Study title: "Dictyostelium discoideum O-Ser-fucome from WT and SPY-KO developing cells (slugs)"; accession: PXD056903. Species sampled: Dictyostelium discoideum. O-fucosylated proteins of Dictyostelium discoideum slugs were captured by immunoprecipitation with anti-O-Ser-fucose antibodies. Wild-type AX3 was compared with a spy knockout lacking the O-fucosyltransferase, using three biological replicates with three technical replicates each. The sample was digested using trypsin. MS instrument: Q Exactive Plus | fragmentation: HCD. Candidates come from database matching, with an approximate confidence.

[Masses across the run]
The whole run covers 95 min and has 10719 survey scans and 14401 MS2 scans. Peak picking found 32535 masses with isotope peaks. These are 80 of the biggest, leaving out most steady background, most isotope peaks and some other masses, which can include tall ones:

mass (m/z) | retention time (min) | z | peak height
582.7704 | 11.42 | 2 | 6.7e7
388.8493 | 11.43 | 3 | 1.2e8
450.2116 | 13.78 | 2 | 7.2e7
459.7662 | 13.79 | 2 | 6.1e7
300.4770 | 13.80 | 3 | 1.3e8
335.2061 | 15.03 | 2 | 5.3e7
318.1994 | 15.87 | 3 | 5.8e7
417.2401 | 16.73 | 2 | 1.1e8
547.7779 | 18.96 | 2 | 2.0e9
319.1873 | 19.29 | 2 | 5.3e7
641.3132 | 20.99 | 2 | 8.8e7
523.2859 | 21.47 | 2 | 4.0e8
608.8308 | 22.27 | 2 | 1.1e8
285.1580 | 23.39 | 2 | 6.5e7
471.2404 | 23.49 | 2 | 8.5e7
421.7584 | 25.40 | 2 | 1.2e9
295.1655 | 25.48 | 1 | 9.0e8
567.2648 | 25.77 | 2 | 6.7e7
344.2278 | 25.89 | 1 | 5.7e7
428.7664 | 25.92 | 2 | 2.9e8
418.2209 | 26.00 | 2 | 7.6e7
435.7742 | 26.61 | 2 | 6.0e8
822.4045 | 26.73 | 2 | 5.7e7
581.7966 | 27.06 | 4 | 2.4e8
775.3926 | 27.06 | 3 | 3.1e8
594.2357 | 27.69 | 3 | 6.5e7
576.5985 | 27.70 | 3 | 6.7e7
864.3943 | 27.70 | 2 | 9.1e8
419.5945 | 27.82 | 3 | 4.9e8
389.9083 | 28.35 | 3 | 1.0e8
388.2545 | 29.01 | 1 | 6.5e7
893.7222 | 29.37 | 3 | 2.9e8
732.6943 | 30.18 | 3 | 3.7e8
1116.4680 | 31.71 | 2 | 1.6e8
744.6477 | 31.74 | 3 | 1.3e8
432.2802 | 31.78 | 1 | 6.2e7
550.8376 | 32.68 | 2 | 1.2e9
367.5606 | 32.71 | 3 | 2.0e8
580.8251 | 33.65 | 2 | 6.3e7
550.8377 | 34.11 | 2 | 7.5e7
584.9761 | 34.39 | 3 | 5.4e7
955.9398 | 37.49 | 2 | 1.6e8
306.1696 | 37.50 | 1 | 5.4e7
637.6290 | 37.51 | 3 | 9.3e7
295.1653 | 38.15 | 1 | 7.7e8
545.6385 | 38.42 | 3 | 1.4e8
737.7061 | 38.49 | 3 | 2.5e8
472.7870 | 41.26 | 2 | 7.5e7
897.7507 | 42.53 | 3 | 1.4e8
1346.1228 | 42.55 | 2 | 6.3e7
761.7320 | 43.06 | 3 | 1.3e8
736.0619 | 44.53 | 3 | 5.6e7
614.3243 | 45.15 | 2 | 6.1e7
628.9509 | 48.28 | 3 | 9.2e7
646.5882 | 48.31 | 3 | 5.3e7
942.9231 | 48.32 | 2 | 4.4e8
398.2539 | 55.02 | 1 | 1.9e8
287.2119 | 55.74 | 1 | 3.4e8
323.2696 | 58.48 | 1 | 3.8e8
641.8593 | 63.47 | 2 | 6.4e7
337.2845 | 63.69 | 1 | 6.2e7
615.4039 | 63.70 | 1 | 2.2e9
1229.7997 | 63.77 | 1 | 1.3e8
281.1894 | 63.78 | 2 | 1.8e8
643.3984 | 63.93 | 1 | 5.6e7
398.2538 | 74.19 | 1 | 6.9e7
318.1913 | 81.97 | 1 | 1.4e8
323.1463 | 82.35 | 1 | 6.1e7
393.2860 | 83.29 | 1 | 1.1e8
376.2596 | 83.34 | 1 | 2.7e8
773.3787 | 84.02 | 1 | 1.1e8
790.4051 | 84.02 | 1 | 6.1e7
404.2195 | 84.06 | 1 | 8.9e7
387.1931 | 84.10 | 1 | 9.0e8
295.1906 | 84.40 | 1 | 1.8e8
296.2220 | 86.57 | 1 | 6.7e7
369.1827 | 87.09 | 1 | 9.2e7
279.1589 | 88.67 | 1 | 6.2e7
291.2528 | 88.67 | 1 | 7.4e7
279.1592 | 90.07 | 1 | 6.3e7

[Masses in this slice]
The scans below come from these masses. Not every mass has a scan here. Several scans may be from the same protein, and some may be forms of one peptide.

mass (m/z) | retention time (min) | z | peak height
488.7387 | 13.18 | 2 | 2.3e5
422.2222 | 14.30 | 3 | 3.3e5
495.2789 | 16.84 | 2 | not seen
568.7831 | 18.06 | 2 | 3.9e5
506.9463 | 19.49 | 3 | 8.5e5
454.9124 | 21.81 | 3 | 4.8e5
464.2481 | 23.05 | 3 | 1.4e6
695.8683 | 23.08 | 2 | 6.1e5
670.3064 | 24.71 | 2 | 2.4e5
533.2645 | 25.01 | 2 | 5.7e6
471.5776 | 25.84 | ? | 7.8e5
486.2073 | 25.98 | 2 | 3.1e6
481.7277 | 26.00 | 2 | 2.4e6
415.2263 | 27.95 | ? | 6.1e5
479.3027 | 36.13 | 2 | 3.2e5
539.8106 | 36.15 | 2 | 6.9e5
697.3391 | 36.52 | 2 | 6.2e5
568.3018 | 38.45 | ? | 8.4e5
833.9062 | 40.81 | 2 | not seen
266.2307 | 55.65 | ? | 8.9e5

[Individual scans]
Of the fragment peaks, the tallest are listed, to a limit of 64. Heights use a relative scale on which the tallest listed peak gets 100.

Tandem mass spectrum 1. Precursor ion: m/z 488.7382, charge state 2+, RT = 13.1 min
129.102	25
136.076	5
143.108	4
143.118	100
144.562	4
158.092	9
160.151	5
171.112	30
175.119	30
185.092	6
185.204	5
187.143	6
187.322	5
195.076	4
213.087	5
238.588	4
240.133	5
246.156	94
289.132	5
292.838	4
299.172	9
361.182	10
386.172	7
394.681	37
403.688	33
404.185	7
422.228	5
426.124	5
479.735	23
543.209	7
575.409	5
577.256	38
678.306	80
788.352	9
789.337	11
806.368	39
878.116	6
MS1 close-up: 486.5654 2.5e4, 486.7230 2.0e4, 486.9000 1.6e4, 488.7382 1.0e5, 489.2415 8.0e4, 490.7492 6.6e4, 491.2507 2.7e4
Marked peaks:
175.119: y1
246.156: y2
361.182: y3
577.256: y5
289.132: y5^2+
678.306: y6
806.368: y7
403.688: y7^2+
171.112: b2
299.172: b3
158.092: y1-17
788.352: y7-18
789.337: y7-17
394.681: y7-18^2+
143.118: a2
479.735: prec-18^2+
Plausible peptides: {"GIQTSEDAR": "99%"}
From: Calreticulin (crtA, Q23858)

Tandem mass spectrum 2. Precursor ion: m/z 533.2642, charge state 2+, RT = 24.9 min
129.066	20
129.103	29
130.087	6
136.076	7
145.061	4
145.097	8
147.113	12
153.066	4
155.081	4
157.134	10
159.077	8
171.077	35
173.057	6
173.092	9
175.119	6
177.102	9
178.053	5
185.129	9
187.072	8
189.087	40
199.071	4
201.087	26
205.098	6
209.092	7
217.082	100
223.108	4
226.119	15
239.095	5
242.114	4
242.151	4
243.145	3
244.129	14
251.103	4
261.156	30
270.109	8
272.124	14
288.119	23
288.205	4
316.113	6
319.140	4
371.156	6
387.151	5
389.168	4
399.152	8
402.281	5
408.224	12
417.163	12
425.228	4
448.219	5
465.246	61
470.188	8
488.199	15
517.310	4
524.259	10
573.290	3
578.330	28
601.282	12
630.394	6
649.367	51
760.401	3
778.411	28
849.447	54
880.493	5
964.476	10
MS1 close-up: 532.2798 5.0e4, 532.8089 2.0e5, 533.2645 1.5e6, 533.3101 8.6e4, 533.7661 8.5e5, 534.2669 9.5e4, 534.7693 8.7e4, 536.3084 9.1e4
Marked peaks:
147.113: y1
261.156: y2
408.224: y3
465.246: y4
578.330: y5
649.367: y6
778.411: y7
849.447: y8
425.228: y8^2+
964.476: y9
217.082: b2
288.119: b3
417.163: b4
488.199: b5
601.282: b6
129.103: y1-18
130.087: y1-17
243.145: y2-18
244.129: y2-17
448.219: y4-17
760.401: y7-18
199.071: b2-18
270.109: b3-18
399.152: b4-18
470.188: b5-18
189.087: a2
389.168: a4
573.290: a6
524.259: prec-18^2+
159.077: internal DA-28
173.092: internal AE-28
177.102: internal GF-28
187.072: internal DA
201.087: internal AE
205.098: internal GF
242.151: internal AIG
272.124: internal AEA
316.113: internal DAE
319.140: internal GFN
387.151: internal DAEA
Plausible peptides: {"TDAEAIGFNK": "99%"}
From: Small ribosomal subunit protein uS14 (rps29, Q76P36)
Further peaks fit a co-eluting peptide: LASYLDKVR [z=2] - y1 175.119, b2 185.129, y3 402.281, y4 517.310, y5 630.394, y7 880.493

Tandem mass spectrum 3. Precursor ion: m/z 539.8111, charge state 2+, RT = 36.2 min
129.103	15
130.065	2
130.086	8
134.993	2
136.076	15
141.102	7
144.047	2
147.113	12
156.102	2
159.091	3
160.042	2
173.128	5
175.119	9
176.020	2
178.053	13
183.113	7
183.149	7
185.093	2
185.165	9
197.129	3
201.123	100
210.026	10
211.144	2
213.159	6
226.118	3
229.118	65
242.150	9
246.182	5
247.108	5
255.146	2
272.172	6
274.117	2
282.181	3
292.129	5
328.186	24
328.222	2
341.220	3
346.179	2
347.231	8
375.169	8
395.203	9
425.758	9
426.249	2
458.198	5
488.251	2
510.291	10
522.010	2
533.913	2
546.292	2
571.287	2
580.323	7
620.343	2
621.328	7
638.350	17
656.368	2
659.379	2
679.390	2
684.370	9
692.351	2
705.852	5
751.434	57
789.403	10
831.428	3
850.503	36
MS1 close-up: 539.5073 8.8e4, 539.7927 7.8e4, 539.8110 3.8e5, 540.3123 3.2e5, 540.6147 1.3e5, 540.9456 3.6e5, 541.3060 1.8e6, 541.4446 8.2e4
Marked peaks:
147.113: y1
246.182: y2
347.231: y3
510.291: y4
638.350: y5
751.434: y6
850.503: y7
425.758: y7^2+
229.118: b2
328.186: b3
129.103: y1-18
130.086: y1-17
620.343: y5-18
621.328: y5-17
201.123: a2
185.165: internal LV-28
213.159: internal LV
242.150: internal LQ
292.129: internal QY
341.220: internal VLQ
136.076: imm(Y)
Plausible peptides: {"DLVLQYTVK": "99%"}
From: Calreticulin (crtA, Q23858)

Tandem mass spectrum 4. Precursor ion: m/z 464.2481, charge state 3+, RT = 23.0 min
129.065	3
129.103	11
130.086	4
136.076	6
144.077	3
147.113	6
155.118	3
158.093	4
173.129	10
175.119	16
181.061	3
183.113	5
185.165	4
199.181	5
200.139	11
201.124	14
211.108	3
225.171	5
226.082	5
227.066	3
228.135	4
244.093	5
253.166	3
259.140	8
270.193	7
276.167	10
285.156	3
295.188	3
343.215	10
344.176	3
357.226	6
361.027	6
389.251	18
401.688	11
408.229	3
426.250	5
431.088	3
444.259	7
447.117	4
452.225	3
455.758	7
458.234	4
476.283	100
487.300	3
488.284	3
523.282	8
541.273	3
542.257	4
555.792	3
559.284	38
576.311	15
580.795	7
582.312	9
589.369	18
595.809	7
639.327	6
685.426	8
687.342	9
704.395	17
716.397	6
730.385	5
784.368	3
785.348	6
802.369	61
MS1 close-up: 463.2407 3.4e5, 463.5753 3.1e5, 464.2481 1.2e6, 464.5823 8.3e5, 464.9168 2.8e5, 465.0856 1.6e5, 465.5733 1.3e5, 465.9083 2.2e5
Marked peaks:
175.119: y1
276.167: y2
389.251: y3
476.283: y4
589.369: y5
295.188: y5^2+
704.395: y6
270.193: b2
357.226: b3
444.259: b4
559.284: b5
687.342: b6
344.176: b6^2+
802.369: b7
401.688: b7^2+
458.234: b8^2+
158.093: y1-17
259.140: y2-17
253.166: b2-17
426.250: b4-18
541.273: b5-18
542.257: b5-17
785.348: b7-17
173.129: internal LS-28
183.113: internal LS-18
201.124: internal LS
244.093: internal DQ
Plausible peptides: {"RLSSDQDISLTR": "99%"}
From: Uncharacterized transmembrane protein SSD449 (DDB_G0285345, Q54ND0)

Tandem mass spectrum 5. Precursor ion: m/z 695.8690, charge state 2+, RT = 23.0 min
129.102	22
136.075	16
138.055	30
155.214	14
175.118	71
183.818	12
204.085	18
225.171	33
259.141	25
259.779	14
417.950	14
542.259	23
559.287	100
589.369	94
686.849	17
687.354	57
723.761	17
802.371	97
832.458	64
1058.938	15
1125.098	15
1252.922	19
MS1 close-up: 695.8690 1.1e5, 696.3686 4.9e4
The same neutral mass as scan 4, in a different charge state and at about the same time. Shared peaks include that scan's b5, b6, b7, y1 and y5.
Marked peaks:
175.118: y1
589.369: y5
832.458: y7
559.287: b5
687.354: b6
802.371: b7
259.141: y2-17
542.259: b5-17
Plausible peptides: {"RLSSDQDISLTR": "90%"}
From: Uncharacterized transmembrane protein SSD449 (DDB_G0285345, Q54ND0)

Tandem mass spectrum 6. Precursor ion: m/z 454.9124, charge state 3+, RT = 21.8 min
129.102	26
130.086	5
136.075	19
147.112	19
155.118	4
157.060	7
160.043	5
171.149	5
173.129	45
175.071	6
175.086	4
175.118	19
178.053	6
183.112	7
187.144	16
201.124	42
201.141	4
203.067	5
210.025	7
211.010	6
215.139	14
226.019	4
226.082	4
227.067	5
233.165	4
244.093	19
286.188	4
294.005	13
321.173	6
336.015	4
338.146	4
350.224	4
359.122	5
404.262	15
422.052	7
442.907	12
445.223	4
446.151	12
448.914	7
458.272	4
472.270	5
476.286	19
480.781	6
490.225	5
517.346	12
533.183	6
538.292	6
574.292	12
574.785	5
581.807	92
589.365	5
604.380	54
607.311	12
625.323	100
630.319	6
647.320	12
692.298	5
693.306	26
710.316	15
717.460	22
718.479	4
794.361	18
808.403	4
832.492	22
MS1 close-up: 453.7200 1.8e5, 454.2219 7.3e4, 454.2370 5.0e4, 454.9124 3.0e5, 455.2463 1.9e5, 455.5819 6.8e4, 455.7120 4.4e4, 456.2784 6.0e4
Marked peaks:
147.112: y1
404.262: y3
517.346: y4
604.380: y5
717.460: y6
832.492: y7
480.781: y8^2+
538.292: y9^2+
581.807: y10^2+
625.323: y11^2+
201.124: b2
129.102: y1-18
130.086: y1-17
286.188: y2-17
472.270: y8-17^2+
183.112: b2-18
173.129: a2
448.914: prec-18^3+
157.060: internal SS-18
175.071: internal SS
187.144: internal LT-28
203.067: internal SD
215.139: internal LT
244.093: internal DQ
359.122: internal DQD
446.151: internal SDQD
458.272: internal SLTR
Plausible peptides: {"LSSDQDISLTRK": "99%"}
From: Uncharacterized transmembrane protein SSD449 (DDB_G0285345, Q54ND0)

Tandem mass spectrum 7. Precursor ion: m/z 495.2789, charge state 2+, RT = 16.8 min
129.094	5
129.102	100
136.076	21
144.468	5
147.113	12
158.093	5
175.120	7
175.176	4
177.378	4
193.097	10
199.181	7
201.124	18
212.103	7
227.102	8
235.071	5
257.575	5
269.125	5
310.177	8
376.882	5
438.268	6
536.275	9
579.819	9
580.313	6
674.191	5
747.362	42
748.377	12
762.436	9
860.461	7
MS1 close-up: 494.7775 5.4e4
Marked peaks:
147.113: y1
310.177: y2
536.275: y4
747.362: y6
860.461: y7
129.102: y1-18
136.076: imm(Y)
Plausible peptides: {"KIPNPEYK as its M+1 isotope": "99%"}
From: Calreticulin (crtA, Q23858)

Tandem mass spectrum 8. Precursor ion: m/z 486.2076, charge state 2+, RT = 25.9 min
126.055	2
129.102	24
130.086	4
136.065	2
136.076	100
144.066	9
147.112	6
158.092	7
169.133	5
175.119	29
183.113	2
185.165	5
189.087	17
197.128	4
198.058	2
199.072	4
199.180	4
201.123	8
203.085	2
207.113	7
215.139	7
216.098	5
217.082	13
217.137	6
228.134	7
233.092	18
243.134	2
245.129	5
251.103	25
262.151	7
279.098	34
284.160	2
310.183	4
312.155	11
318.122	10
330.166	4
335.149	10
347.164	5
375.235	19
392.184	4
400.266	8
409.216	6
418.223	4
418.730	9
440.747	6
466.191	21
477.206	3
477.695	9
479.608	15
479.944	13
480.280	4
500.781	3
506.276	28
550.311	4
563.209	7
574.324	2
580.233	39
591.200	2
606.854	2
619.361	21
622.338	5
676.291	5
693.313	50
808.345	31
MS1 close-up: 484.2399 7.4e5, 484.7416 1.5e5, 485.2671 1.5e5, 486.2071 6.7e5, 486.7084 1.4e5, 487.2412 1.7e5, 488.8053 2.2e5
Marked peaks:
175.119: y1
335.149: y2
466.191: y3
580.233: y4
693.313: y5
347.164: y5^2+
808.345: y6
279.098: b2
392.184: b3
158.092: y1-17
318.122: y2-17
563.209: y4-17
676.291: y5-17
251.103: a2
477.206: prec-18^2+
477.695: prec-17^2+
228.134: internal LN
136.076: imm(Y)
Plausible peptides: {"YDLNMC(cam)R": "99%"}
From: Small ribosomal subunit protein uS14 (rps29, Q76P36)

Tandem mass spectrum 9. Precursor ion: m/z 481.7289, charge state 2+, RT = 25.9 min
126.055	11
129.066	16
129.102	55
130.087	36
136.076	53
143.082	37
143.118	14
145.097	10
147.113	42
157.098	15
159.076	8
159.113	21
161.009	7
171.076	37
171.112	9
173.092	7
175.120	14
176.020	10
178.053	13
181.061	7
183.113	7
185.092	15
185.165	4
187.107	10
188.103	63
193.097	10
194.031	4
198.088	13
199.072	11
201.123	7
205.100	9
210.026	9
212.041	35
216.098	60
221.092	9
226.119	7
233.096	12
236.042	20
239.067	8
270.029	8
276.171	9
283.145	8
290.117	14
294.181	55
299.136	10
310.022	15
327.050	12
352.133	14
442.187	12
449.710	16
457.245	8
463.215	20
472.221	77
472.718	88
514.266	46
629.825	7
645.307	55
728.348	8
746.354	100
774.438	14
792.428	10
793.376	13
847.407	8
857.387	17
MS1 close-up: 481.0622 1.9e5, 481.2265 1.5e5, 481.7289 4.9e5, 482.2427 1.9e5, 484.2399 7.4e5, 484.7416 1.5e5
Marked peaks:
147.113: y1
294.181: y2
457.245: y3
514.266: y4
645.307: y5
746.354: y6
847.407: y7
216.098: b2
129.102: y1-18
130.087: y1-17
276.171: y2-18
728.348: y6-18
198.088: b2-18
199.072: b2-17
299.136: b3-18
188.103: a2
472.221: prec-18^2+
472.718: prec-17^2+
193.097: internal GY-28
205.100: internal TM-28
221.092: internal GY
233.096: internal TM
290.117: internal TMG
352.133: internal MGY
136.076: imm(Y)
Plausible peptides: {"NTTMGYFK as its M+1 isotope": "99%"}
From: Uncharacterized transmembrane protein SSD449 (DDB_G0285345, Q54ND0)

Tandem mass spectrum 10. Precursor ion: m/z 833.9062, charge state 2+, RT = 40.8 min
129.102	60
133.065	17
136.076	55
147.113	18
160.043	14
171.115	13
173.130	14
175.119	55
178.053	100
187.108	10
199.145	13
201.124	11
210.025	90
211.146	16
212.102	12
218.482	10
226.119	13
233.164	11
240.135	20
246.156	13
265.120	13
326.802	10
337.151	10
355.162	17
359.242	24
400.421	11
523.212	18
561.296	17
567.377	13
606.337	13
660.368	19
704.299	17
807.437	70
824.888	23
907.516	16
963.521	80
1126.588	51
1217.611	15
Marked peaks:
175.119: y1
246.156: y2
359.242: y3
561.296: y5
660.368: y6
807.437: y7
963.521: y9
1126.588: y10
240.135: b2
355.162: b3
704.299: b6
337.151: b3-18
523.212: b5-18
187.108: internal VS
136.076: imm(Y)
Plausible peptides: {"(pyro)-QKDGEYGVFVSDIAR": "99%"}
From: RNA-binding region RNP-1 domain-containing protein (DDB_G0279539, B0G128)

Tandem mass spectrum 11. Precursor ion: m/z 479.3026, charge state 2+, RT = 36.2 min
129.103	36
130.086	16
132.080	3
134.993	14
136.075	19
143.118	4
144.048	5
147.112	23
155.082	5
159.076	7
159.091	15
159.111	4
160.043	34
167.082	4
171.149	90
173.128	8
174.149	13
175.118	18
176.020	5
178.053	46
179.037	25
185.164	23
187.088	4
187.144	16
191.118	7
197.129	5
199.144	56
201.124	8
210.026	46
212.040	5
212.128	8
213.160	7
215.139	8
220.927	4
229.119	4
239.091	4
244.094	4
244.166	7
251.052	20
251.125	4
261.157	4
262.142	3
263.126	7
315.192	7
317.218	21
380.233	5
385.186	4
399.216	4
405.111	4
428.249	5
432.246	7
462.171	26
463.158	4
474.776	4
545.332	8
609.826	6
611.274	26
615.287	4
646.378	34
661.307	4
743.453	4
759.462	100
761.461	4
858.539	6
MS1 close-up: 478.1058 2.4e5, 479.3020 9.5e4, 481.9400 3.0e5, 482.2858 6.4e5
Marked peaks:
147.112: y1
317.218: y3
432.246: y4
545.332: y5
646.378: y6
759.462: y7
380.233: y7^2+
858.539: y8
199.144: b2
129.103: y1-18
130.086: y1-17
171.149: a2
Plausible peptides: {"VVITIDGIK": "99%"}
From: IPT/TIG domain-containing protein (tgrM1, Q54IJ6)

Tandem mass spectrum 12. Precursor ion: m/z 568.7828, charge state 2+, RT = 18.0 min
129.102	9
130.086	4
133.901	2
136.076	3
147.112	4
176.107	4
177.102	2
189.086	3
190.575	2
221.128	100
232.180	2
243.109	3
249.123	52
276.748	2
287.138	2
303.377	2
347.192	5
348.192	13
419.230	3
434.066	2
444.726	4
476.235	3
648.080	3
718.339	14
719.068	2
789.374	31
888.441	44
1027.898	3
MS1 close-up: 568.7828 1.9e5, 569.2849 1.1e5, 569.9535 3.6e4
Marked peaks:
147.112: y1
347.192: y3
476.235: y4
718.339: y6
789.374: y7
888.441: y8
444.726: y8^2+
249.123: b2
348.192: b3
419.230: b4
129.102: y1-18
130.086: y1-17
221.128: a2
243.109: internal NQ
Plausible peptides: {"TFVANQEAEK": "99%"}
From: Calreticulin (crtA, Q23858)

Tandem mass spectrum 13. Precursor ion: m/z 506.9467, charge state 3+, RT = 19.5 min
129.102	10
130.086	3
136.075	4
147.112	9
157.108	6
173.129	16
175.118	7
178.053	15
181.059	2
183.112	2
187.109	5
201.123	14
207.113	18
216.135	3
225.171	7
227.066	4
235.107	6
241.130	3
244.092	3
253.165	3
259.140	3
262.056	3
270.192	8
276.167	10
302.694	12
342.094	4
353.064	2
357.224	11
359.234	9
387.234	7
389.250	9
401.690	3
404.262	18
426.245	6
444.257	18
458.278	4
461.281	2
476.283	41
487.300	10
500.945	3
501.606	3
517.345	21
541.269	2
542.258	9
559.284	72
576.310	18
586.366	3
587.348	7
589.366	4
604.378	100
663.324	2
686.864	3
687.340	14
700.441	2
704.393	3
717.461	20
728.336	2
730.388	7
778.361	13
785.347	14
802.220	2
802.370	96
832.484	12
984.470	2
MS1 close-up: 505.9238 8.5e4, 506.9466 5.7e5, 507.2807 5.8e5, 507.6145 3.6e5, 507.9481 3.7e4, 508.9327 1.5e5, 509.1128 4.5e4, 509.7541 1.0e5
Relative to scan 5, this peptide measures about 128.09 Da heavier. Recurring here: that scan's b5, b6 and b7. Shifted by that mass: scan 5's y5 to 717.461 (y6 here).
Marked peaks:
147.112: y1
404.262: y3
517.345: y4
604.378: y5
302.694: y5^2+
717.461: y6
359.234: y6^2+
832.484: y7
270.192: b2
357.224: b3
444.257: b4
559.284: b5
687.340: b6
802.370: b7
401.690: b7^2+
686.864: b12^2+
129.102: y1-18
130.086: y1-17
387.234: y3-17
586.366: y5-18
587.348: y5-17
700.441: y6-17
253.165: b2-17
426.245: b4-18
541.269: b5-18
542.258: b5-17
785.347: b7-17
984.470: b9-18
500.945: prec-18^3+
173.129: internal LS-28
183.112: internal LS-18
201.123: internal LS
244.092: internal DQ
Plausible peptides: {"RLSSDQDISLTRK": "99%"}
From: Uncharacterized transmembrane protein SSD449 (DDB_G0285345, Q54ND0)

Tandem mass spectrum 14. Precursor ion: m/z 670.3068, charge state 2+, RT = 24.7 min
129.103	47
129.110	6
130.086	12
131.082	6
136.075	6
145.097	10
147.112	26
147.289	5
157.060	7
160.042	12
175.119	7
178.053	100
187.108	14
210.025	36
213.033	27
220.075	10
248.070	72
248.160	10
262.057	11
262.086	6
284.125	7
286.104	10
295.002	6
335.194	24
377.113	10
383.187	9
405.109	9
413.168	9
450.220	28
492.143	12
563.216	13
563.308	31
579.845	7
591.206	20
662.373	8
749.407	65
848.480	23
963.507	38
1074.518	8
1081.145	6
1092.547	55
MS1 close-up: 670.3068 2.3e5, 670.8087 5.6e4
Marked peaks:
147.112: y1
248.160: y2
335.194: y3
450.220: y4
563.308: y5
662.373: y6
749.407: y7
848.480: y8
963.507: y9
1092.547: y10
248.070: b2
377.113: b3
492.143: b4
591.206: b5
129.103: y1-18
130.086: y1-17
1074.518: y10-18
220.075: a2
563.216: a5
187.108: internal VS
405.109: internal C(cam)ED
Plausible peptides: {"SC(cam)EDVSVIDSTK": "99%"}
From: IPT/TIG domain-containing protein (tgrM1, Q54IJ6)

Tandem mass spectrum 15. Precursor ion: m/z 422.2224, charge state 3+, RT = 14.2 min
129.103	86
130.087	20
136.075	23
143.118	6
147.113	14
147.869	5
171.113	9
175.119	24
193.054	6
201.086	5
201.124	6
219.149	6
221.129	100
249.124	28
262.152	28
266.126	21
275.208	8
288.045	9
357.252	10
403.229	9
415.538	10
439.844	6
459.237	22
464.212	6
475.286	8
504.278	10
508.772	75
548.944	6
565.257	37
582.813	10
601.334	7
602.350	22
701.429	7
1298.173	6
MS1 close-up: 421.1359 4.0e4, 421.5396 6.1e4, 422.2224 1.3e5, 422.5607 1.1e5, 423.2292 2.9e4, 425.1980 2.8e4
Compared with scan 12, the neutral mass is about 128.09 Da heavier. Recurring here: scan 12's b2 and y1. Shifted by that mass, divided by the ion's charge: scan 12's y3 to 475.286 (y4 here), y8^2+ to 508.772 (y9^2+ here).
Marked peaks:
147.113: y1
275.208: y2
475.286: y4
459.237: y8^2+
508.772: y9^2+
249.124: b2
129.103: y1-18
130.087: y1-17
221.129: a2
143.118: internal VA-28
171.113: internal VA
201.086: internal EA
Plausible peptides: {"TFVANQEAEKK": "99%"}
From: Calreticulin (crtA, Q23858)

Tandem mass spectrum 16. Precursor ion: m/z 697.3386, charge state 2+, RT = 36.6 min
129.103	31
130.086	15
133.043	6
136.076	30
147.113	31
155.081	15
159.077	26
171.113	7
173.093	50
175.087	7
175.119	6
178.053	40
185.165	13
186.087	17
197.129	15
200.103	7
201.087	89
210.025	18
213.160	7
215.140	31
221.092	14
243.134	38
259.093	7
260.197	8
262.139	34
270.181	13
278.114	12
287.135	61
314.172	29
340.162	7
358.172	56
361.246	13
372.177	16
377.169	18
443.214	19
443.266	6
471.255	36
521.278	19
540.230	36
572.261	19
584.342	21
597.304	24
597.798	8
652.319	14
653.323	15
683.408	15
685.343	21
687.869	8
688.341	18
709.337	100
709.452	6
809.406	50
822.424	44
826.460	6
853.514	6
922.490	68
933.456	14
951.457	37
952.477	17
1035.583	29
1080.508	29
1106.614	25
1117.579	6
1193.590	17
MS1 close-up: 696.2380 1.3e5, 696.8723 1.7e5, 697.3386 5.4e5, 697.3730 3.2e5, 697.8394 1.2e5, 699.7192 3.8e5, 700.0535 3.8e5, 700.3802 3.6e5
Marked peaks:
147.113: y1
260.197: y2
361.246: y3
521.278: y4
652.319: y5
709.337: y6
822.424: y7
951.457: y8
1080.508: y9
1193.590: y10
597.304: y10^2+
201.087: b2
314.172: b3
443.214: b4
572.261: b5
685.343: b6
129.103: y1-18
130.086: y1-17
933.456: y8-18
173.093: a2
688.341: prec-18^2+
171.113: internal IG
197.129: internal TL-18
215.140: internal TL
243.134: internal EL
259.093: internal EE
372.177: internal ELE
133.043: imm(C(cam))
Plausible peptides: {"AELEEIGMC(cam)TLK": "99%"}
From: RNA-binding region RNP-1 domain-containing protein (DDB_G0279539, B0G128)
Further peaks fit a co-eluting peptide: TGQAIIVGIYDDK [z=2] - b2 159.077, y2 262.139, b3 287.135, b4 358.172, y3 377.169, b5 471.255, y4 540.230, b6 584.342, b7 683.408, y7 809.406, b9 853.514, y8 922.490, y10 1106.614

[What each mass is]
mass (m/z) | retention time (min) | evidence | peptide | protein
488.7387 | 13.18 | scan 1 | GIQTSEDAR | crtA
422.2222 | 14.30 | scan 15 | TFVANQEAEKK | crtA
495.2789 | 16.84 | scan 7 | KIPNPEYK as its M+1 isotope | crtA
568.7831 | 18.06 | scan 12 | TFVANQEAEK | crtA
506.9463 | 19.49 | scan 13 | RLSSDQDISLTRK | DDB_G0285345
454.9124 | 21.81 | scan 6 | LSSDQDISLTRK | DDB_G0285345
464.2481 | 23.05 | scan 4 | RLSSDQDISLTR | DDB_G0285345
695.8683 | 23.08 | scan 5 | RLSSDQDISLTR | DDB_G0285345
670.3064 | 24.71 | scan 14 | SC(cam)EDVSVIDSTK | tgrM1
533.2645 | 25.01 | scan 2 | TDAEAIGFNK | rps29
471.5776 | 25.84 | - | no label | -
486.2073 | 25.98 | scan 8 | YDLNMC(cam)R | rps29
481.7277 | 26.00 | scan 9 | NTTMGYFK as its M+1 isotope | DDB_G0285345
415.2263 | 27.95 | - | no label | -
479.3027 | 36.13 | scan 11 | VVITIDGIK | tgrM1
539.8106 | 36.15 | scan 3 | DLVLQYTVK | crtA
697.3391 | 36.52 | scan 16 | AELEEIGMC(cam)TLK | RNA-binding region RNP-1 domain-containing protein (B0G128)
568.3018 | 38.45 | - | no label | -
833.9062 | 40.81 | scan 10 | (pyro)-QKDGEYGVFVSDIAR | RNA-binding region RNP-1 domain-containing protein (B0G128)
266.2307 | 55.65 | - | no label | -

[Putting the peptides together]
- Scans 1, 3, 7, 12 and 15: 5 peptides of Calreticulin (crtA, Q23858). These scans cover residues 65-73, 90-98, 280-287 and 347-357 of its 424 residues.
- Scans 2 and 8: 2 peptides of Small ribosomal subunit protein uS14 (rps29, Q76P36). These scans cover residues 33-39 and 44-53 of its 55 residues.
- Scans 4, 5, 6, 9 and 13: 4 peptides of Uncharacterized transmembrane protein SSD449 (DDB_G0285345, Q54ND0). These scans cover residues 29-41 and 58-65 of its 75 residues.
- Scans 10 and 16: 2 peptides of RNA-binding region RNP-1 domain-containing protein (DDB_G0279539, B0G128). These scans cover residues 5-19 and 114-125 of its 373 residues.
- Scans 11 and 14: 2 peptides of IPT/TIG domain-containing protein (tgrM1, Q54IJ6). These scans cover residues 347-355 and 740-751 of its 853 residues.